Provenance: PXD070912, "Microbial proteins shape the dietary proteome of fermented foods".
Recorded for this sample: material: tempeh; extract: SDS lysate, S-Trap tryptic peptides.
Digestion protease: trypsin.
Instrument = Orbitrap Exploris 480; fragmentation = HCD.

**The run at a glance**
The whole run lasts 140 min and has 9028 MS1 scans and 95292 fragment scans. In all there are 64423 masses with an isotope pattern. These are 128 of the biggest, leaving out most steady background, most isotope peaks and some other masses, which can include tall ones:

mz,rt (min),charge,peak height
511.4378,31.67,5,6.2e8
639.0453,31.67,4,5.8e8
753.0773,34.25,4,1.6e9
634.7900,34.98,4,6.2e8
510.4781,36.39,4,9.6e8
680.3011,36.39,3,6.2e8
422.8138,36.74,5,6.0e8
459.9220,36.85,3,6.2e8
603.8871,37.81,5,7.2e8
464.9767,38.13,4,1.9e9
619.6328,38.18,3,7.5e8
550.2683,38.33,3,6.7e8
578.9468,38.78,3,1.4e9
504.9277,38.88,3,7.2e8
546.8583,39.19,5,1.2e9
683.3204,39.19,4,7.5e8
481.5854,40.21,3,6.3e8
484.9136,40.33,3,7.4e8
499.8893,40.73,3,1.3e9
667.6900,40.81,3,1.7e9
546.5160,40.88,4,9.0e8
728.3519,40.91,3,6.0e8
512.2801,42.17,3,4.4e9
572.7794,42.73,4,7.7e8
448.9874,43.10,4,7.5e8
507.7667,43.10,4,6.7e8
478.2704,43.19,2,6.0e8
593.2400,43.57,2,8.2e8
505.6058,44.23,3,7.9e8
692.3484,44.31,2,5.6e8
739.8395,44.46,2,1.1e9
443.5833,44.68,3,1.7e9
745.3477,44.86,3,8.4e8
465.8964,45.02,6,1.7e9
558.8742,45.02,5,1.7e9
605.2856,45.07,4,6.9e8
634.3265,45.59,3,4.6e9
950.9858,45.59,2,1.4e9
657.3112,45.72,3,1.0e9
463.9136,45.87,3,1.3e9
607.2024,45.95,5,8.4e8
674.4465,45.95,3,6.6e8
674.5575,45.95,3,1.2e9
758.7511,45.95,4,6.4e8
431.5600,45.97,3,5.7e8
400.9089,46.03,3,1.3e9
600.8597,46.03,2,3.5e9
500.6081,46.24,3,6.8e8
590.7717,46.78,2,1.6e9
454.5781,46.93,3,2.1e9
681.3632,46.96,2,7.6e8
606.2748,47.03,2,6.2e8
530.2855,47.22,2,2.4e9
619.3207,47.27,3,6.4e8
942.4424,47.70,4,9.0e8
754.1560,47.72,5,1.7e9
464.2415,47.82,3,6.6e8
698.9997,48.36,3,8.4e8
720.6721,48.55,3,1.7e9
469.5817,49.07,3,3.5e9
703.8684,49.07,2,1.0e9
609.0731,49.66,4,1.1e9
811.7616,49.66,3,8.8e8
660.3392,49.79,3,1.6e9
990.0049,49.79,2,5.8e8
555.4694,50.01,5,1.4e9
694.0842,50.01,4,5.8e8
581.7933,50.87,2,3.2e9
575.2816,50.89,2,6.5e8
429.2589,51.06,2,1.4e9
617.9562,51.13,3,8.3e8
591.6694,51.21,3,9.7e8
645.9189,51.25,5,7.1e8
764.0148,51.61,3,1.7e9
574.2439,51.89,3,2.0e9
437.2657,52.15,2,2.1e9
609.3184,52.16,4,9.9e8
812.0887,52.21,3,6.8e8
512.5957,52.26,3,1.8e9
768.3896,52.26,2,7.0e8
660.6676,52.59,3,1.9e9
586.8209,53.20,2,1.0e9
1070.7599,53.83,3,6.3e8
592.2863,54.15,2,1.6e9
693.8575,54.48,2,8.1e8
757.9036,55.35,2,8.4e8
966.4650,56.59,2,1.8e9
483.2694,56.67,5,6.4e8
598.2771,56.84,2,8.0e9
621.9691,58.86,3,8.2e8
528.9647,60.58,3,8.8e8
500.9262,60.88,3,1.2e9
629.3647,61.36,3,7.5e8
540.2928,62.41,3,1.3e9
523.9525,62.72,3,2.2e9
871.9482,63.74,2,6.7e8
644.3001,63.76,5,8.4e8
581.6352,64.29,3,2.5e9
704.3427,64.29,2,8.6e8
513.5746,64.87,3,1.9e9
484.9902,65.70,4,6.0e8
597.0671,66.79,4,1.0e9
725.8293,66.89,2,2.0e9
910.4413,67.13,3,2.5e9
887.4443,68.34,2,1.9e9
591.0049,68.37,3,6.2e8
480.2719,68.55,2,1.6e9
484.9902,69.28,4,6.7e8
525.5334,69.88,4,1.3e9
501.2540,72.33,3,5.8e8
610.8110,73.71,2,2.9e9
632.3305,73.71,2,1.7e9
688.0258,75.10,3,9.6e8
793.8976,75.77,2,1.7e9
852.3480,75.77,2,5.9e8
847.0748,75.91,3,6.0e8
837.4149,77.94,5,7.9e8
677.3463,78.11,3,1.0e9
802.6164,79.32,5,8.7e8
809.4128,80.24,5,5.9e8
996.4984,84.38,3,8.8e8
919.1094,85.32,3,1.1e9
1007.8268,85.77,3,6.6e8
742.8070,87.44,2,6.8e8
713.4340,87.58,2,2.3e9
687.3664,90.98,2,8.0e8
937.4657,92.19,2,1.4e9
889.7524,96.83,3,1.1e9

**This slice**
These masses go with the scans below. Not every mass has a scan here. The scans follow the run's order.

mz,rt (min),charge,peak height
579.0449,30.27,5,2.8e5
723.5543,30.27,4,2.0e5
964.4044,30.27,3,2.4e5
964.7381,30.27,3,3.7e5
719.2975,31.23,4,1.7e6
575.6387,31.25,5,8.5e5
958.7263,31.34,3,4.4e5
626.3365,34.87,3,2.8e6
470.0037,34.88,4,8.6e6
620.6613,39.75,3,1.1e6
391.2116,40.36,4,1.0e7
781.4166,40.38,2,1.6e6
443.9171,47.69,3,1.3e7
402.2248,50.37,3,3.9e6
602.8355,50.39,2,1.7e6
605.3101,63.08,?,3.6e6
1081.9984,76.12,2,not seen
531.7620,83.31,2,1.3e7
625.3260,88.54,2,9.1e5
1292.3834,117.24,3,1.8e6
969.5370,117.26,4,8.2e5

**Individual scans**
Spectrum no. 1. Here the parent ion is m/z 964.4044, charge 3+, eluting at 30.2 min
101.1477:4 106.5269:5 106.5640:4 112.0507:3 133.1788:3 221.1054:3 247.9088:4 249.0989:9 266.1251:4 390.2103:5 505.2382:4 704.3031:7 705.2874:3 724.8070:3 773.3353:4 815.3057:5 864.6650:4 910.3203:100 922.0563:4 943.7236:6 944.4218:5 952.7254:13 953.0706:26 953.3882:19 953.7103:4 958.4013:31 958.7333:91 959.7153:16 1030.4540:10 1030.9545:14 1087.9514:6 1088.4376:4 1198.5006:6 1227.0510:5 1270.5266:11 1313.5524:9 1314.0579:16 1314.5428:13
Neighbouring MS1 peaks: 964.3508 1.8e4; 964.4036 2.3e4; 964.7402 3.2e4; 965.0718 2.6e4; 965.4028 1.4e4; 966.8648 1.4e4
Fragment annotation:
p-NH3^3+: 958.7333
p-H2O^3+: 958.4013
y25^2+ 13C: 1314.0579
y19^2+ 13C: 1030.9545
y12: 1270.5266
y19^2+: 1030.4540
y25^2+: 1313.5524
b2-NH3: 249.0989
y13^2+: 704.3031
y20^2+: 1087.9514
y3: 390.2103
y17^2+: 944.4218
b8-NH3: 815.3057
y4: 505.2382
b2: 266.1251
Best match: QHSSGGYDGDTNKHHGTTGGYNDDTNR
Est. probability: 0.90
Close rivals: nothing close

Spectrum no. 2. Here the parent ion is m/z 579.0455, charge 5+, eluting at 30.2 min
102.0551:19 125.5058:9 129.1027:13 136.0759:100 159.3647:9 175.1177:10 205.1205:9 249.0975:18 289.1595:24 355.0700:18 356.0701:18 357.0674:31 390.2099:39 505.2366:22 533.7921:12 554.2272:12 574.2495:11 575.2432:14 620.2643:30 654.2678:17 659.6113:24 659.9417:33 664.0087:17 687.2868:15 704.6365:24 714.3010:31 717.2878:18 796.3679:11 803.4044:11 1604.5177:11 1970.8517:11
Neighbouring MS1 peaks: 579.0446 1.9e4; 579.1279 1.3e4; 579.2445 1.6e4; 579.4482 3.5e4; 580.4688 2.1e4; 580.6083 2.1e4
Fragment annotation:
Y immonium: 136.0759
y3: 390.2099
y5: 620.2643
y2: 289.1595
y4: 505.2366
b2-NH3: 249.0975
b7: 717.2878
y19^3+: 687.2868
b6: 554.2272
y1: 175.1177
Best match: QHSSGGYDGDTNKHHGTTGGYNDDTNR
Est. probability: 0.90
Close rivals: nothing close

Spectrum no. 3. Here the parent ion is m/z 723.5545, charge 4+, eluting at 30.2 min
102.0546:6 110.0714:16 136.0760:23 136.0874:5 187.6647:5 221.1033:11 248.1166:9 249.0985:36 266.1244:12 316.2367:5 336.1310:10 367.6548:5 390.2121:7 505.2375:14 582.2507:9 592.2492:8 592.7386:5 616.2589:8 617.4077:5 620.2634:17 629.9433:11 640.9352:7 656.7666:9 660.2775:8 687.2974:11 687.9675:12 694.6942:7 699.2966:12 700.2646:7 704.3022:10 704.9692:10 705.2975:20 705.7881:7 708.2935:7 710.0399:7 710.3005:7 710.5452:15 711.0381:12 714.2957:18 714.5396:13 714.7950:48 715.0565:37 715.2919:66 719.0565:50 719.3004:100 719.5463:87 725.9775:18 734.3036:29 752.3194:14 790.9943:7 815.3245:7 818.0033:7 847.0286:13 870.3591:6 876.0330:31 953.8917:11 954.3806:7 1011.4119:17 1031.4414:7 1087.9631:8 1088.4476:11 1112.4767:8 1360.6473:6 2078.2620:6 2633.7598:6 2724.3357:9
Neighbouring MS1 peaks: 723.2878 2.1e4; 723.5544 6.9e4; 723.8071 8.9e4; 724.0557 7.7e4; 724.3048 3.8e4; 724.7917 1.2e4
The same neutral mass as scan 2, at another charge and at about the same time. Shared peaks include that scan's y3, y4, y5 and y19^3+.
Fragment annotation:
p-NH3^4+: 719.3004
p-NH3^4+ 13C: 719.5463
p-H2O^4+: 719.0565
b2-NH3: 249.0985
y25^3+: 876.0330
y6: 734.3036
Y immonium: 136.0760
y5: 620.2634
y9: 1011.4119
H immonium: 110.0714
y4: 505.2375
y24^3+: 847.0286
b2: 266.1244
b7-H2O: 699.2966
y19^3+: 687.2974
y17^3+: 629.9433
y13^2+: 704.3022
b3-NH3: 336.1310
b2-H2O: 248.1166
y10: 1112.4767
y20^2+: 1087.9631
y3: 390.2121
y23^3+: 818.0033
b7-NH3: 700.2646
y8: 954.3806
y6^2+: 367.6548
Best match: QHSSGGYDGDTNKHHGTTGGYNDDTNR
Est. probability: 0.99
Close rivals: nothing close

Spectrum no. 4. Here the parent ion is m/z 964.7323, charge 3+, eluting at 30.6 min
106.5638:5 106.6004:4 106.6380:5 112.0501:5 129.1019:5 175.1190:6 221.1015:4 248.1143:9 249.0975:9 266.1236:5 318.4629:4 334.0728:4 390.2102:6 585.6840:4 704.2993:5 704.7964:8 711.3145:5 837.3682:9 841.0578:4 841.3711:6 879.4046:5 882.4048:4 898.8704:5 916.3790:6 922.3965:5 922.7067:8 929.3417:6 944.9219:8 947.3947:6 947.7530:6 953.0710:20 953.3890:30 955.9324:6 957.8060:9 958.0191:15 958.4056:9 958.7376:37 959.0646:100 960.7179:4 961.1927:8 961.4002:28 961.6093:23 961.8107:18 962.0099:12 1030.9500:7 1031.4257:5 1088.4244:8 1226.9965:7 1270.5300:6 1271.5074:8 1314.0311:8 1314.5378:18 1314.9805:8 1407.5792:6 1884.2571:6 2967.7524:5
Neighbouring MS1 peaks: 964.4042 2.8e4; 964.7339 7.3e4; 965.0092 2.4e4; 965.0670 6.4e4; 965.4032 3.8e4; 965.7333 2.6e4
Fragment annotation:
p-NH3^3+: 959.0646
p-H2O^3+: 958.7376
b19-NH3^2+: 961.4002
y25^2+ 13C: 1314.5378
b2-NH3: 249.0975
b2-H2O: 248.1143
y25^2+: 1314.0311
y17^2+: 944.9219
y13^2+ 13C: 704.7964
y19^2+: 1030.9500
y23^2+: 1226.9965
y3: 390.2102
y13: 1407.5792
y1: 175.1190
y12: 1270.5300
b2: 266.1236
y13^2+: 704.2993
Best match: QHSSGGYDGDTN[Deamidated]KHHGTTGGYNDDTNR
Est. probability: 0.40
Close rivals: QHSSGGYDGDTNKHHGTTGGYN[Deamidated]DDTNR [0.20]; other [0.40]

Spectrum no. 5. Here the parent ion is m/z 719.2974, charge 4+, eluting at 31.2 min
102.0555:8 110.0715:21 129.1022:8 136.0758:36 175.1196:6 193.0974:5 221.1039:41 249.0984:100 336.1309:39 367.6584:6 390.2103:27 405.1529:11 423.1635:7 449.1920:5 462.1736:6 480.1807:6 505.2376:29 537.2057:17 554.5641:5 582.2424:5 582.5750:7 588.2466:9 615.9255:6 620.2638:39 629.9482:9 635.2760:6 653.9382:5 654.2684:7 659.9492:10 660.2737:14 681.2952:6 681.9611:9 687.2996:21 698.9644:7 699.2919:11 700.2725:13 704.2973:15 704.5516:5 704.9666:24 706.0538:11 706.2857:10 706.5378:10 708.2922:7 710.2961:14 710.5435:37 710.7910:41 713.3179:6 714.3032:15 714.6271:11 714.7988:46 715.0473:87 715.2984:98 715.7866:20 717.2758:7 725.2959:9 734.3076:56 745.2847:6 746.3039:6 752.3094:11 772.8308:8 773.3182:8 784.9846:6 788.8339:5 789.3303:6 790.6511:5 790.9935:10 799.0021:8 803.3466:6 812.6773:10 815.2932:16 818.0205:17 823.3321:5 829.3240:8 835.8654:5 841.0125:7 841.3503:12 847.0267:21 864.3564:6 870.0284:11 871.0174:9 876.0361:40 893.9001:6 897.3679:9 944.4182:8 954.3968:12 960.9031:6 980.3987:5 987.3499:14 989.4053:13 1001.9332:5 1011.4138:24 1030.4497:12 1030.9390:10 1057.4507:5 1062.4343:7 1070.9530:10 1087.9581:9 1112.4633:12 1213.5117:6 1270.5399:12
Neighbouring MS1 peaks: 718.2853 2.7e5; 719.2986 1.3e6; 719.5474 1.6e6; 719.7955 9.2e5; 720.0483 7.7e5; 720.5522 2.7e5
Compared with scan 3, the neutral mass is about 17.03 Da lighter. Recurring here: that scan's y10, y13^2+, y17^3+, y19^3+, y20^2+, y23^3+, y24^3+ and y25^3+. Shifted by that mass: that scan's b2 to 249.0984.
Fragment annotation:
b2: 249.0984
p-NH3^4+ 13C: 715.2984
p-NH3^4+: 715.0473
y6: 734.3076
p-H2O^4+: 714.7988
a2: 221.1039
y25^3+: 876.0361
y5: 620.2638
b3: 336.1309
Y immonium: 136.0758
y4: 505.2376
y3: 390.2103
y9: 1011.4138
H immonium: 110.0715
y24^3+: 847.0267
y19^3+: 687.2996
b6: 537.2057
y23^3+: 818.0205
b8: 815.2932
y13^2+: 704.2973
b21^3+: 714.3032
b10: 987.3499
b20^2+: 989.4053
b7: 700.2725
y10: 1112.4633
y12: 1270.5399
y19^2+: 1030.4497
y8: 954.3968
b4-H2O: 405.1529
b22^3+: 752.3094
b21^2+: 1070.9530
b20^3+: 659.9492
y17^3+: 629.9482
b17^3+: 588.2466
b14-H2O^2+: 725.2959
y7: 897.3679
y20^2+: 1087.9581
y17^2+: 944.4182
y22^3+: 799.0021
y14^2+: 772.8308
y6-NH3: 717.2758
b4: 423.1635
b21-NH3^2+: 1062.4343
b5: 480.1807
y16^2+: 893.9001
y6^2+: 367.6584
b5-H2O: 462.1736
y11: 1213.5117
b19^2+: 960.9031
y1: 175.1196
y18^2+: 1001.9332
y7^2+: 449.1920
b16^3+: 554.5641
b23^3+: 790.6511
b20-H2O^2+: 980.3987
Best match: [Gln->pyro-Glu]-QHSSGGYDGDTNKHHGTTGGYNDDTNR
Est. probability: 0.99
Close rivals: nothing close

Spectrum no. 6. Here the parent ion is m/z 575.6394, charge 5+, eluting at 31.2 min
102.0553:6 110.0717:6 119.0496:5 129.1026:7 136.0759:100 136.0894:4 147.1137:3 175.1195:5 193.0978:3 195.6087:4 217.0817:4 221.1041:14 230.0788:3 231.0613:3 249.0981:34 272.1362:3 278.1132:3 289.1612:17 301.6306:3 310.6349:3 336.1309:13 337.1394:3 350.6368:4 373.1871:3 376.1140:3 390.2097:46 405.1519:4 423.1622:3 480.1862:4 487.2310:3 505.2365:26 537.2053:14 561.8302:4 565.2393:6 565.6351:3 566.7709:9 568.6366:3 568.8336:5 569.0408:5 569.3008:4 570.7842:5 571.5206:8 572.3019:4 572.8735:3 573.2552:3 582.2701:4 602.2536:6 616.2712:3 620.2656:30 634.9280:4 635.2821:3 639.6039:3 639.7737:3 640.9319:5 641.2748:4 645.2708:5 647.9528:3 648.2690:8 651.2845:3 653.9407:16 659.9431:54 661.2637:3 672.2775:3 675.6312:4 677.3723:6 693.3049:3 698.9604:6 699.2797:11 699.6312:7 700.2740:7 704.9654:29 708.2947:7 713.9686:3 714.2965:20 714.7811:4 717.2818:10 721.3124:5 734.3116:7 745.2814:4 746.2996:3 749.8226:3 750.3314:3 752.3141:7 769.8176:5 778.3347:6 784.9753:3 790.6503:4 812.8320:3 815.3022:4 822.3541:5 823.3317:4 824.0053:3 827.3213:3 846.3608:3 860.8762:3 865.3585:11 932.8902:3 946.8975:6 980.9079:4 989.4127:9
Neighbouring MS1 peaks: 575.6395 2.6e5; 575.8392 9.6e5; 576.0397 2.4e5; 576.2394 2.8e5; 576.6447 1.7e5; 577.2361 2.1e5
Same neutral mass as scan 5, at another charge and at about the same time. The peaks in common include scan 5's b21^3+, b22^3+, b23^3+, y1, y3, y4, y5 and y6.
Fragment annotation:
Y immonium: 136.0759
b20^3+: 659.9431
y3: 390.2097
b2: 249.0981
y5: 620.2656
y4: 505.2365
b21^3+: 714.2965
y2: 289.1612
a2: 221.1041
b6: 537.2053
b3: 336.1309
y6-NH3: 717.2818
b20^2+: 989.4127
y6: 734.3116
b22^3+: 752.3141
b7: 700.2740
H immonium: 110.0717
y5-H2O: 602.2536
y1: 175.1195
b19^3+: 640.9319
b7^2+: 350.6368
int(DT): 217.0817
b5: 480.1862
b4-H2O: 405.1519
b23^3+: 790.6503
b8: 815.3022
b20-NH3^2+: 980.9079
y3^2+: 195.6087
y2-NH3: 272.1362
y5-H2O^2+: 301.6306
b4: 423.1622
int(DD): 231.0613
int(YN): 278.1132
int(ND): 230.0788
a7: 672.2775
y3-NH3: 373.1871
y5^2+: 310.6349
y4-H2O: 487.2310
Best match: [Gln->pyro-Glu]-QHSSGGYDGDTNKHHGTTGGYNDDTNR
Est. probability: 0.99
Close rivals: nothing close

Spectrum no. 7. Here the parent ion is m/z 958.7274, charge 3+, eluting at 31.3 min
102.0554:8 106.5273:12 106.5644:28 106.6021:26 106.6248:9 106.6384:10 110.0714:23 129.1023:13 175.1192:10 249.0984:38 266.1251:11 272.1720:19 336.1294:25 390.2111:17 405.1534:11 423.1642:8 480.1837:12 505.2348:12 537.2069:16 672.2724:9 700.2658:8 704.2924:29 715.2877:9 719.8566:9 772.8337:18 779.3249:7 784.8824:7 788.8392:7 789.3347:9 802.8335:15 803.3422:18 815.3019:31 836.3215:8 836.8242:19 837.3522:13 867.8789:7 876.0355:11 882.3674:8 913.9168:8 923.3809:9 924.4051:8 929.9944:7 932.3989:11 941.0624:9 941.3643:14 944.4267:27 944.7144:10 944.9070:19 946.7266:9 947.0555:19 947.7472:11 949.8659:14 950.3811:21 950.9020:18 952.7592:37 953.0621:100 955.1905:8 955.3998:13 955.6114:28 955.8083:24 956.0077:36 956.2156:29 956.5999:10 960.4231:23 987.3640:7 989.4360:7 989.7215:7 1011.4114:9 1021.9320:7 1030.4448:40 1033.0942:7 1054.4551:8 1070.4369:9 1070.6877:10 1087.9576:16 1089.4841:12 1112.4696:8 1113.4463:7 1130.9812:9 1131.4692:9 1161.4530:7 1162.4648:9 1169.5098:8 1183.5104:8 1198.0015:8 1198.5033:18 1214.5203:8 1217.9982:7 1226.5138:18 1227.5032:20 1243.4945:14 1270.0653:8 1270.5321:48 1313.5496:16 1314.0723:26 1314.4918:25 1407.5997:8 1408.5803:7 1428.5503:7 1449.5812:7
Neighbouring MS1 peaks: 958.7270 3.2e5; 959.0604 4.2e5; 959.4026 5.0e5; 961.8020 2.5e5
The same neutral mass as scan 5, at another charge and at about the same time. Shared peaks include that scan's y10, y12, y13^2+, y14^2+, y17^2+, y19^2+, y20^2+ and y25^3+.
Fragment annotation:
p-NH3^3+: 953.0621
y12: 1270.5321
y19^2+: 1030.4448
b2: 249.0984
b8: 815.3019
y13^2+: 704.2924
y17^2+: 944.4267
b3: 336.1294
H immonium: 110.0714
b15^2+ 13C: 803.3422
y14^2+: 772.8337
y22^2+ 13C: 1198.5033
y23^2+: 1226.5138
y3: 390.2111
b6: 537.2069
y25^2+: 1313.5496
y20^2+: 1087.9576
b15^2+: 802.8335
y4: 505.2348
b5: 480.1837
b18^2+: 932.3989
b4-H2O: 405.1534
y25^3+: 876.0355
y1: 175.1192
b18-H2O^2+: 923.3809
a7: 672.2724
y9: 1011.4114
y21^2+: 1169.5098
b4: 423.1642
y13: 1407.5997
y10: 1112.4696
y22^2+: 1198.0015
b7: 700.2658
b14-H2O: 1449.5812
y19-NH3^2+: 1021.9320
y23-NH3^2+: 1217.9982
Best match: [Gln->pyro-Glu]-QHSSGGYDGDTNKHHGTTGGYNDDTNR
Est. probability: 0.99
Close rivals: nothing close

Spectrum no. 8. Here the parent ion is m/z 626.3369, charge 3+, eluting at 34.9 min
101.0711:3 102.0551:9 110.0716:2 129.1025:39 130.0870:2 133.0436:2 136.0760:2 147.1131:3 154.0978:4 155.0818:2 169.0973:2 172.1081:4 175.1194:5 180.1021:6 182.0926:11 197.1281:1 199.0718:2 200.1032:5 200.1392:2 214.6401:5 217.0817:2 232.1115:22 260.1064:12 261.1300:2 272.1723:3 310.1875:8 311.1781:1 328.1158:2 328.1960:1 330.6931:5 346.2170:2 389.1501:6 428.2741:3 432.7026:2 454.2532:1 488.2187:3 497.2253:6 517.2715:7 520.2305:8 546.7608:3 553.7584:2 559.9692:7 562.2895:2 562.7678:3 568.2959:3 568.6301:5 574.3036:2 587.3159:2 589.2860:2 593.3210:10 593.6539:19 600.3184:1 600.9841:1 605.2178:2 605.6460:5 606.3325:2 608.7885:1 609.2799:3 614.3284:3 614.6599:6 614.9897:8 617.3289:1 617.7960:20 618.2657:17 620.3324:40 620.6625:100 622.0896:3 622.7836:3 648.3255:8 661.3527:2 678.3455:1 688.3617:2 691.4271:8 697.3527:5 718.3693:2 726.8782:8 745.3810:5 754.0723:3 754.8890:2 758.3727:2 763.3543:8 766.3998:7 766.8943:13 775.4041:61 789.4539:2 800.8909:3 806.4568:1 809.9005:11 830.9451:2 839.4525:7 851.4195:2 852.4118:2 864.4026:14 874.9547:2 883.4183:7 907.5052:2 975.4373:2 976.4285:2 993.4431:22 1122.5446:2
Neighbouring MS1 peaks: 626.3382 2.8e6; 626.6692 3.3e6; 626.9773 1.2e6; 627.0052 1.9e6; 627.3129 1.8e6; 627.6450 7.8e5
Fragment annotation:
p-NH3^3+: 620.6625
y15^2+: 775.4041
p-H2O^3+: 620.3324
y15-NH3^2+: 766.8943
b2-H2O: 182.0926
y14^2+: 726.8782
b3-H2O: 310.1875
y7-H2O: 766.3998
y16^2+: 839.4525
y15^3+: 517.2715
y16^3+: 559.9692
y1: 175.1194
b2: 200.1032
y3^2+: 214.6401
a2: 172.1081
a1: 101.0711
y3: 428.2741
y2: 272.1723
int(PG): 155.0818
int(AK): 200.1392
y14-NH3^2+: 718.3693
b12-NH3^2+: 587.3159
y16-NH3^2+: 830.9451
y13^2+: 678.3455
y5: 600.3184
b3: 328.1960
Best match: QAKPPGRPFGGPSGDRPR
Est. probability: 0.99
Close rivals: nothing close

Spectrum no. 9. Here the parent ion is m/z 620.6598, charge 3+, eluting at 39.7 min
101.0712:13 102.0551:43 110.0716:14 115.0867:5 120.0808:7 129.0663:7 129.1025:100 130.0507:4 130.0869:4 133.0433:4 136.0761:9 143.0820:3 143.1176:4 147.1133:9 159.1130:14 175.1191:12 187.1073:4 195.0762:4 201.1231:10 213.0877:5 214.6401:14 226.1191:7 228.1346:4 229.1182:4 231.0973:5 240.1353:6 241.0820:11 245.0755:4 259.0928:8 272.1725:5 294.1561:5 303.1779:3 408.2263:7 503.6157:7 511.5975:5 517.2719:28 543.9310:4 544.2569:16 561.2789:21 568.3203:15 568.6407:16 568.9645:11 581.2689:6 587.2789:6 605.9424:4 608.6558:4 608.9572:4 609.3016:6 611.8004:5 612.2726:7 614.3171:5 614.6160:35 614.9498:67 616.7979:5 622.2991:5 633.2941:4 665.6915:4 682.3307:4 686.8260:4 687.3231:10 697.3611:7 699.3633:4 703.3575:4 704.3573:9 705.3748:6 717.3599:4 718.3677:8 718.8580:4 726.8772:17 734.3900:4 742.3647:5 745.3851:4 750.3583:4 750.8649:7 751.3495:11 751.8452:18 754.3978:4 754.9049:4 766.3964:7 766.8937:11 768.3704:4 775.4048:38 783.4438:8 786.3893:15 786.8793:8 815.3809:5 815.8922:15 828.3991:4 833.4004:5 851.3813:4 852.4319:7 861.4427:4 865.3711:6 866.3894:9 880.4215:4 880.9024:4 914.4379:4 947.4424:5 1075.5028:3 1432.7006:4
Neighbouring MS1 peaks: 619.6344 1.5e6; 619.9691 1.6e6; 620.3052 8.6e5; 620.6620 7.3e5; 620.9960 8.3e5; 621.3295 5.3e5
Relative to scan 8, this peptide measures about 17.03 Da lighter. Recurring here: scan 8's y1, y2, y3^2+, y14^2+, y15^2+ and y15^3+.
Fragment annotation:
y15^2+: 775.4048
y15^3+: 517.2719
y14^2+: 726.8772
b16-NH3^2+: 786.3893
y3^2+: 214.6401
Q immonium: 101.0712
y1: 175.1191
y15-NH3^2+: 766.8937
y14-NH3^2+: 718.3677
b4: 408.2263
y7-H2O: 766.3964
F immonium: 120.0808
y2: 272.1725
b15: 1432.7006
Best match: [Gln->pyro-Glu]-QAKPPGRPFGGPSGDRPR
Est. probability: 0.90
Close rivals: nothing close

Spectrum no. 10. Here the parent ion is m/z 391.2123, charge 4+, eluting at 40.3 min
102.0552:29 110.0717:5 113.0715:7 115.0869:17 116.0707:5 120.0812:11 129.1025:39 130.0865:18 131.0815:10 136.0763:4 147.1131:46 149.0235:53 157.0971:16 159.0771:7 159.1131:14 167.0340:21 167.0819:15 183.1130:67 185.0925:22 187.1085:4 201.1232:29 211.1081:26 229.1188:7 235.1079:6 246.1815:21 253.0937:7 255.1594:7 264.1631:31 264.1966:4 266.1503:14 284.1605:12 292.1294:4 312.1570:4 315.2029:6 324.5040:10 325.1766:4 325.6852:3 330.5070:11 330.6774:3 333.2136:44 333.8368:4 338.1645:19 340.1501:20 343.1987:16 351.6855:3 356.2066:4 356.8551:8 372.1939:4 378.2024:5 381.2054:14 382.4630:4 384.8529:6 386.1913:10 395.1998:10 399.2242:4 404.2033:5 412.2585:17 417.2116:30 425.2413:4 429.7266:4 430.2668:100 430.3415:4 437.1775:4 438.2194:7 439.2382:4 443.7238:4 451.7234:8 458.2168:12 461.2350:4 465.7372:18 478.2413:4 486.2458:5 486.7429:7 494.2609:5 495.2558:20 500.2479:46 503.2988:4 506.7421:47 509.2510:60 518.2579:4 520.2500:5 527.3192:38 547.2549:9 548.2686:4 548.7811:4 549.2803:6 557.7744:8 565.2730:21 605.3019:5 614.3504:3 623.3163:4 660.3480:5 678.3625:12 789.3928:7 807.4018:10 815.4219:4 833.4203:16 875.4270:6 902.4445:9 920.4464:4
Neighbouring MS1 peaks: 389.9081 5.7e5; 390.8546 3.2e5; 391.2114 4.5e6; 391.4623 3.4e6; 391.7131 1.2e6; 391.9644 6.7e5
Fragment annotation:
y4: 430.2668
b9-H2O^2+: 509.2510
y1: 147.1131
y3: 333.2136
y1-H2O: 129.1025
y5: 527.3192
y5^2+: 264.1631
b7-H2O^2+: 417.2116
a1: 102.0552
a2: 201.1232
b2-H2O: 211.1081
int(PS): 185.0925
y2: 246.1815
b3-H2O: 340.1501
y1-NH3: 130.0865
b8-H2O^2+: 465.7372
y4-H2O: 412.2585
int(PS-CO): 157.0971
b7-H2O: 833.4203
int(PS-H2O): 167.0819
int(PSV-H2O): 266.1503
int(SV-CO): 159.1131
int(PSV): 284.1605
int(HD): 253.0937
y5-H2O^2+: 255.1594
b2: 229.1188
y3-H2O: 315.2029
H immonium: 110.0717
y7^2+: 356.2066
b9^2+: 518.2579
int(KHDP): 478.2413
int(SV): 187.1085
int(HDPS): 437.1775
y6: 614.3504
Best match: EVELKHDPSPPSVK
Est. probability: 0.99
Close rivals: nothing close

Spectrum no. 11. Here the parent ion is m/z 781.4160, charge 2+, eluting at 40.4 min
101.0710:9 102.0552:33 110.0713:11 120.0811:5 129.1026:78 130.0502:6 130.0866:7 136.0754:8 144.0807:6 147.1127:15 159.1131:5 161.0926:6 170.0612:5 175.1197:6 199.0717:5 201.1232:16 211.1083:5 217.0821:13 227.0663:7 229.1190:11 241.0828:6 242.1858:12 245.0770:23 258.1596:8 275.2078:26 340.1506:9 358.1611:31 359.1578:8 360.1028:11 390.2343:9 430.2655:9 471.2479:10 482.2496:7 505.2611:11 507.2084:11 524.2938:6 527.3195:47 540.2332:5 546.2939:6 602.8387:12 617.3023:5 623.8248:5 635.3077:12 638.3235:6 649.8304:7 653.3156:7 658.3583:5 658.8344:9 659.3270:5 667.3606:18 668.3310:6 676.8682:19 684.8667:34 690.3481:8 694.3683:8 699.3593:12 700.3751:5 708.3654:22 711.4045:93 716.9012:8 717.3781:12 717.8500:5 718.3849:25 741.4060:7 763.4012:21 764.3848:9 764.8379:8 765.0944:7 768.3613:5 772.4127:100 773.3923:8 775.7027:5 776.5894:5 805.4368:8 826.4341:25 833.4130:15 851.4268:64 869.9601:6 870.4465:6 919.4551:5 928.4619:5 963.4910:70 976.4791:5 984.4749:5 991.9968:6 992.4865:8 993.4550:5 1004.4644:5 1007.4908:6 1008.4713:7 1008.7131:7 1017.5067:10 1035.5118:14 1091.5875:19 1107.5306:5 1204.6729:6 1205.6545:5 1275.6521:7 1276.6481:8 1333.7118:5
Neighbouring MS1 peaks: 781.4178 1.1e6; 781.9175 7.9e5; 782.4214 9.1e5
Same neutral mass as scan 10, in a different charge state and at about the same time. The peaks in common include that scan's b2, y1, y4 and y5.
Fragment annotation:
p-H2O^2+: 772.4127
y7: 711.4045
y1-H2O: 129.1026
y9: 963.4910
b7: 851.4268
y5: 527.3195
a1: 102.0552
b3: 358.1611
y8: 826.4341
b6-H2O: 718.3849
b13^2+: 708.3654
y10: 1091.5875
y12^2+: 667.3606
a2: 201.1232
y1: 147.1127
b7-H2O: 833.4130
b9: 1035.5118
y11^2+: 602.8387
int(LK): 242.1858
b13-H2O^2+: 699.3593
H immonium: 110.0713
b2: 229.1190
b4: 471.2479
b9-H2O: 1017.5067
b3-H2O: 340.1506
y4: 430.2655
b12^2+: 658.8344
y13^2+: 716.9012
y1-NH3: 130.0866
y9^2+: 482.2496
y11: 1204.6729
y10^2+: 546.2939
y12-H2O^2+: 658.3583
b2-H2O: 211.1083
y12: 1333.7118
Best match: EVELKHDPSPPSVK
Est. probability: 0.99
Close rivals: nothing close

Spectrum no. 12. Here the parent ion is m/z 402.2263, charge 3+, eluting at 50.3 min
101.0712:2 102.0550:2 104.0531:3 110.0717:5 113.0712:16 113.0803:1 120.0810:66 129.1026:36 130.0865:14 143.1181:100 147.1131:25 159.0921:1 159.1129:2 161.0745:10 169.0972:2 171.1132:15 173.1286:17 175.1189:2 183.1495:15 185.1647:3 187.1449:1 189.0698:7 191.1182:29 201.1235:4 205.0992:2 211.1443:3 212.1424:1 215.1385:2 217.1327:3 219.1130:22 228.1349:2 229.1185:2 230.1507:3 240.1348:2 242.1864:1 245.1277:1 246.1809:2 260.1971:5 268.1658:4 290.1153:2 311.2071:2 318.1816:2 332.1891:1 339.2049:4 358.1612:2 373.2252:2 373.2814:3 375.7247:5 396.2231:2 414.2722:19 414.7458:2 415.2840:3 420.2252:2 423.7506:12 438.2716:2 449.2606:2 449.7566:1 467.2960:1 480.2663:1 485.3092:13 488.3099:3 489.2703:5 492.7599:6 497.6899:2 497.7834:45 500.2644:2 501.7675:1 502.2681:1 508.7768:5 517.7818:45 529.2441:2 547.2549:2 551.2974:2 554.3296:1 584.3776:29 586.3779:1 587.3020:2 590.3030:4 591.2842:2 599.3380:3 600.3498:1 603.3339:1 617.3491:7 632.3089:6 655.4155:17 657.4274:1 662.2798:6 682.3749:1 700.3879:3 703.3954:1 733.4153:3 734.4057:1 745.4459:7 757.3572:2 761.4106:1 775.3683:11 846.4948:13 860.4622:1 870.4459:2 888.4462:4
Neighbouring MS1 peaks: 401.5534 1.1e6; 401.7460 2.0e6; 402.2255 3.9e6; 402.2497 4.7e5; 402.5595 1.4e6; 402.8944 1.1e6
Fragment annotation:
a2: 143.1181
y9^2+: 517.7818
y1-H2O: 129.1026
y1: 147.1131
b2: 171.1132
y1-NH3: 130.0865
y7: 846.4948
y7^2+: 423.7506
y5: 617.3491
y6: 745.4459
y9-H2O^2+: 508.7768
y8^2+: 489.2703
y2: 260.1971
y3: 373.2814
y5-H2O: 599.3380
y4: 488.3099
M immonium: 104.0531
p-H2O^3+: 396.2231
y6^2+: 373.2252
y7-H2O^2+: 414.7458
b3: 228.1349
E immonium: 102.0550
int(EDL): 358.1612
int(GMT): 290.1153
y3^2+: 187.1449
y2-H2O: 242.1864
y8-H2O^2+: 480.2663
Best match: GIGMTKEDLIK
Est. probability: 0.99
Close rivals: nothing close

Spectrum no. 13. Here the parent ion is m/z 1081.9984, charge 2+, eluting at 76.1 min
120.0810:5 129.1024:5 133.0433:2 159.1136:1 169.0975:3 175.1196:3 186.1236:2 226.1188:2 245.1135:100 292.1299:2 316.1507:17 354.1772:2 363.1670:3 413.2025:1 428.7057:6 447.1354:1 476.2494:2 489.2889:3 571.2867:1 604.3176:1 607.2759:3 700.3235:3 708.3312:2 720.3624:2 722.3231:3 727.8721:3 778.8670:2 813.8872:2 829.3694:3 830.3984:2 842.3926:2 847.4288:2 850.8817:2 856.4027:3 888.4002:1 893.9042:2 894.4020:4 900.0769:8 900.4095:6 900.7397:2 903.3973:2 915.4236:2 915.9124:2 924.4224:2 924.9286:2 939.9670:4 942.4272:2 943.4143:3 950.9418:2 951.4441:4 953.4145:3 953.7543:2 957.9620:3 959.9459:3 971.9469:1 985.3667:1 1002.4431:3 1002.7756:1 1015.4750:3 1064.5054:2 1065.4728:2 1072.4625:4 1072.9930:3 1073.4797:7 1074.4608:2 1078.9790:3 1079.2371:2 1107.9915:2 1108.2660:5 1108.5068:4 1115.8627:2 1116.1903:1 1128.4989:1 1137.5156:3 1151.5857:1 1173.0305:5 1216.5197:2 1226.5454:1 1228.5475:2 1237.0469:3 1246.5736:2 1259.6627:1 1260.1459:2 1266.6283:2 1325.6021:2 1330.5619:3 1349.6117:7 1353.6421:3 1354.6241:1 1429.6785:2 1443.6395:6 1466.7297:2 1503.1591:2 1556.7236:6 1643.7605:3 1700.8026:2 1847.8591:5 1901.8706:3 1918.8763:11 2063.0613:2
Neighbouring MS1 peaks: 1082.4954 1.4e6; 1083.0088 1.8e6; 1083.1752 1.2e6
Fragment annotation:
y2: 245.1135
y3: 316.1507
b18: 1918.8763
p-NH3^2+: 1073.4797
b14: 1556.7236
b13: 1443.6395
F immonium: 120.0810
b17: 1847.8591
b18-NH3^2+: 951.4441
b9: 1072.4625
b18^2+: 959.9459
b2-NH3: 169.0975
b6: 700.3235
b13^2+: 722.3231
b15: 1643.7605
b7: 829.3694
int(SGFA): 363.1670
b8: 943.4143
b18-NH3: 1901.8706
y6: 607.2759
b12: 1330.5619
p-H2O^2+: 1072.9930
int(SGF): 292.1299
b2: 186.1236
b17^2+ 13C: 924.9286
b16-NH3^2+: 842.3926
b17-NH3^2+: 915.9124
b11: 1216.5197
b16^2+: 850.8817
y7: 720.3624
b14^2+: 778.8670
b18-H2O^2+: 950.9418
b17^2+: 924.4224
b16: 1700.8026
b17-H2O^2+: 915.4236
b5: 571.2867
Best match: GKQQEEENEGSNILSGFAPE
Est. probability: 0.99
Close rivals: nothing close

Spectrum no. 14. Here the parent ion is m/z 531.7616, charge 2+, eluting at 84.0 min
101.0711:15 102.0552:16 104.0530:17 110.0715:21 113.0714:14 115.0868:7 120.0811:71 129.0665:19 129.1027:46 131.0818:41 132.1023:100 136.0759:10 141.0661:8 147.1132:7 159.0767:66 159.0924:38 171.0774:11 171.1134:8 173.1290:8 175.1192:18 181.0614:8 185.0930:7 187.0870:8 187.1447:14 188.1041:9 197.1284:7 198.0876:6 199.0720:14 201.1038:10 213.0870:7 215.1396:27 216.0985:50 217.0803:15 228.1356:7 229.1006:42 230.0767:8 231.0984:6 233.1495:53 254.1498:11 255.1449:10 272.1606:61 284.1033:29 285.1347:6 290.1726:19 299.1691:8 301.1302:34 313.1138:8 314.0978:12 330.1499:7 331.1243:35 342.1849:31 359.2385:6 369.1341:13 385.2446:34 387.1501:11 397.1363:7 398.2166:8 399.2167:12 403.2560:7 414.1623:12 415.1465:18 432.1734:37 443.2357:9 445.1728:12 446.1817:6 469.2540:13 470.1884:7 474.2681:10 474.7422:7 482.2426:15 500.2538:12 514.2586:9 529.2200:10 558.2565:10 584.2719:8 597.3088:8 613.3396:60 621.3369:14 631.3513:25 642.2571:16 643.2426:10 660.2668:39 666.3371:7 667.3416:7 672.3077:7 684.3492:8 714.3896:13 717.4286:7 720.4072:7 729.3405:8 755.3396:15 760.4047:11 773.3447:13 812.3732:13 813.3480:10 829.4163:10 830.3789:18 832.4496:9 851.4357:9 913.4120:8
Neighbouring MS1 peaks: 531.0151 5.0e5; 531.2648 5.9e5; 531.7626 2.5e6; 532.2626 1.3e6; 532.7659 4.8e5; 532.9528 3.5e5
Fragment annotation:
y1: 132.1023
int(GT): 159.0767
y3-H2O: 272.1606
y6-H2O: 613.3396
y2: 233.1495
b2: 216.0985
int(PM): 229.1006
int(GT-CO): 131.0818
b6: 660.2668
b4: 432.1734
b3: 331.1243
y4-H2O: 385.2446
int(PMI): 342.1849
y2-H2O: 215.1396
y6: 631.3513
y3: 290.1726
b4-NH3: 415.1465
b8: 830.3789
M immonium: 104.0530
b6-H2O: 642.2571
b7-H2O: 755.3396
int(DT): 217.0803
b2-NH3: 199.0720
b8-H2O: 812.3732
y7-H2O: 714.3896
b7: 773.3447
int(PMIGT): 500.2538
b3-NH3: 314.0978
int(DTPM): 445.1728
b4-H2O: 414.1623
b5: 529.2200
y8-H2O: 829.4163
b8-NH3: 813.3480
b6-NH3: 643.2426
a2: 188.1041
int(TPMI): 443.2357
int(IG): 171.1134
b9-H2O: 913.4120
int(GT-H2O): 141.0661
b3-H2O: 313.1138
int(ND): 230.0767
y4: 403.2560
int(TPM): 330.1499
b2-H2O: 198.0876
Best match: TNDTPMIGTL
Est. probability: 0.99
Close rivals: nothing close

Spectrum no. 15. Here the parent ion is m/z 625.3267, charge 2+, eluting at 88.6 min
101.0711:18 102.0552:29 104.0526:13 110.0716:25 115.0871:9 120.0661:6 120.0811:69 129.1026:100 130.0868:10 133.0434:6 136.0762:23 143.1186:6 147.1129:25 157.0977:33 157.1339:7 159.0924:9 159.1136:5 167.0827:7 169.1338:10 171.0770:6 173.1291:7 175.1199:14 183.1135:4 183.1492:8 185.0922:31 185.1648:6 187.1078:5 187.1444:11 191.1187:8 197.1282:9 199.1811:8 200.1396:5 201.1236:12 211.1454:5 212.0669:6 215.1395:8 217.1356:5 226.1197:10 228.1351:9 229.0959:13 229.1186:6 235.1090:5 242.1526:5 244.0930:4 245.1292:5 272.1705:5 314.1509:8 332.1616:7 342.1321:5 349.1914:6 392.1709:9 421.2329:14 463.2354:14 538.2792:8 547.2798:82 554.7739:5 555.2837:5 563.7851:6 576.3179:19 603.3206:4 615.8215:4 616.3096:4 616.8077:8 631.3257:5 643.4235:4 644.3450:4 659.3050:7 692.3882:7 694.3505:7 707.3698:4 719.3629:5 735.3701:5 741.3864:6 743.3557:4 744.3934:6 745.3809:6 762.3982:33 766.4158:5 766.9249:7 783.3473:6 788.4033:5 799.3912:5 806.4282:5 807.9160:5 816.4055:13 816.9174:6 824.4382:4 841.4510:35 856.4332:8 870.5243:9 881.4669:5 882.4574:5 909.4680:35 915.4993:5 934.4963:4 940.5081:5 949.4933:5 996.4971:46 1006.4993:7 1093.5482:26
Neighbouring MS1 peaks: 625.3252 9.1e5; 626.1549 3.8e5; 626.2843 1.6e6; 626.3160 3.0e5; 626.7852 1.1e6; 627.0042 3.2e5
Fragment annotation:
a2: 129.1026
y9^2+: 547.2798
F immonium: 120.0811
y8: 996.4971
y7: 909.4680
y6: 762.3982
b2: 157.0977
int(PS): 185.0922
y9: 1093.5482
y1: 147.1129
y5: 576.3179
y4: 463.2354
M immonium: 104.0526
y1-NH3: 130.0868
int(VP-CO): 169.1338
int(VP): 197.1282
int(LN): 228.1351
W immonium: 159.0924
p-NH3^2+: 616.8077
y9-H2O^2+: 538.2792
int(PS-H2O): 167.0827
y3-NH3: 332.1616
y3: 349.1914
int(SF): 235.1090
int(PSFWL): 631.3257
int(LN-CO): 200.1396
Best match: GVPSFWLNAMK
Est. probability: 0.99
Close rivals: nothing close

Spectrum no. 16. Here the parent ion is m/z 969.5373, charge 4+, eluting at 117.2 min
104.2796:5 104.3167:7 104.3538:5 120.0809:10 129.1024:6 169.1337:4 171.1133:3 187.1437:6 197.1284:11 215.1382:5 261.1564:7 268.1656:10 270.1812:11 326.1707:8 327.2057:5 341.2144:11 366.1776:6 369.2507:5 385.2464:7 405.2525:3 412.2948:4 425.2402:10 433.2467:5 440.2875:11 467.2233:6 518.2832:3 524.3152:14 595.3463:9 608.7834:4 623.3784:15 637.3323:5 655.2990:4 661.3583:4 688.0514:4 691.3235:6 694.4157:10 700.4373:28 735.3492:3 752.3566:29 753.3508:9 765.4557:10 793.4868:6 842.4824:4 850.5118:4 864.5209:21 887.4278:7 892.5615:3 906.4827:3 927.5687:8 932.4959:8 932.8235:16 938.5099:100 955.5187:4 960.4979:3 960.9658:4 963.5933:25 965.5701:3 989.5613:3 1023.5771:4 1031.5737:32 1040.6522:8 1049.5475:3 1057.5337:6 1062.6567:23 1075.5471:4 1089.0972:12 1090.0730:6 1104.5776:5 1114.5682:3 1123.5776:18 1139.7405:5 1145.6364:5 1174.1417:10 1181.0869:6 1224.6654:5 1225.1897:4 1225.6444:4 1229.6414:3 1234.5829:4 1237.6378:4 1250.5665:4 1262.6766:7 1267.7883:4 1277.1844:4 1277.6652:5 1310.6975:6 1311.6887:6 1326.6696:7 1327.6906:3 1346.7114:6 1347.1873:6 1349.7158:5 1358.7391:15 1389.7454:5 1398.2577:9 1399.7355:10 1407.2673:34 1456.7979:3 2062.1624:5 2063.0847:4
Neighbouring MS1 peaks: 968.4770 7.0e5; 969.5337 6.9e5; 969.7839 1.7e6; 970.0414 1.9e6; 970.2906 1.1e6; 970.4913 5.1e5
Fragment annotation:
y26^3+: 938.5099
y26^2+: 1407.2673
y18^2+: 1031.5737
y6: 700.4373
b10: 963.5933
b11: 1062.6567
b9: 864.5209
int(PIDVVV): 623.3784
y25^2+: 1358.7391
y19^2+: 1089.0972
b3: 270.1812
int(VP): 197.1284
b5: 440.2875
b8: 765.4557
y21^2+: 1174.1417
F immonium: 120.0809
int(VAP): 268.1656
int(PIDV): 425.2402
y26-H2O^2+: 1398.2577
y9: 1040.6522
int(PID): 326.1707
y8: 927.5687
y2: 261.1564
a2: 129.1024
int(PPGN): 366.1776
b4: 369.2507
y10: 1139.7405
int(VLN): 327.2057
y22^2+: 1224.6654
y18: 2062.1624
y25-H2O^2+: 1349.7158
y20^2+: 1145.6364
y11: 1267.7883
a5: 412.2948
y18^3+: 688.0514
int(VP-CO): 169.1337
int(GL): 171.1133
y27^2+: 1456.7979
Best match: VGLVAPIDVVVPPGNTGLDPSQTSFFQVLNIPTKINK
Est. probability: 0.99
Close rivals: nothing close

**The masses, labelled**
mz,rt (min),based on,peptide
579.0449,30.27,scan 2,QHSSGGYDGDTNKHHGTTGGYNDDTNR
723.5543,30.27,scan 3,QHSSGGYDGDTNKHHGTTGGYNDDTNR
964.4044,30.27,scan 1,QHSSGGYDGDTNKHHGTTGGYNDDTNR
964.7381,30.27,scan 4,QHSSGGYDGDTN[Deamidated]KHHGTTGGYNDDTNR (only a guess)
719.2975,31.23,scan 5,[Gln->pyro-Glu]-QHSSGGYDGDTNKHHGTTGGYNDDTNR
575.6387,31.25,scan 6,[Gln->pyro-Glu]-QHSSGGYDGDTNKHHGTTGGYNDDTNR
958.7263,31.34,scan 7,[Gln->pyro-Glu]-QHSSGGYDGDTNKHHGTTGGYNDDTNR
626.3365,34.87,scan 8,QAKPPGRPFGGPSGDRPR
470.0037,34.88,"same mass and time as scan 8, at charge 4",QAKPPGRPFGGPSGDRPR
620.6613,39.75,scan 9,[Gln->pyro-Glu]-QAKPPGRPFGGPSGDRPR
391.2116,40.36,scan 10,EVELKHDPSPPSVK
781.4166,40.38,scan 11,EVELKHDPSPPSVK
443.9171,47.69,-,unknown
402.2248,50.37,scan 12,GIGMTKEDLIK
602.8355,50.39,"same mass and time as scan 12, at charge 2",GIGMTKEDLIK
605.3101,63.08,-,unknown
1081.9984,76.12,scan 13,GKQQEEENEGSNILSGFAPE
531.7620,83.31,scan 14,TNDTPMIGTL
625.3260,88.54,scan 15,GVPSFWLNAMK
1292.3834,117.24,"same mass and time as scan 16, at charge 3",VGLVAPIDVVVPPGNTGLDPSQTSFFQVLNIPTKINK
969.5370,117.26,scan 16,VGLVAPIDVVVPPGNTGLDPSQTSFFQVLNIPTKINK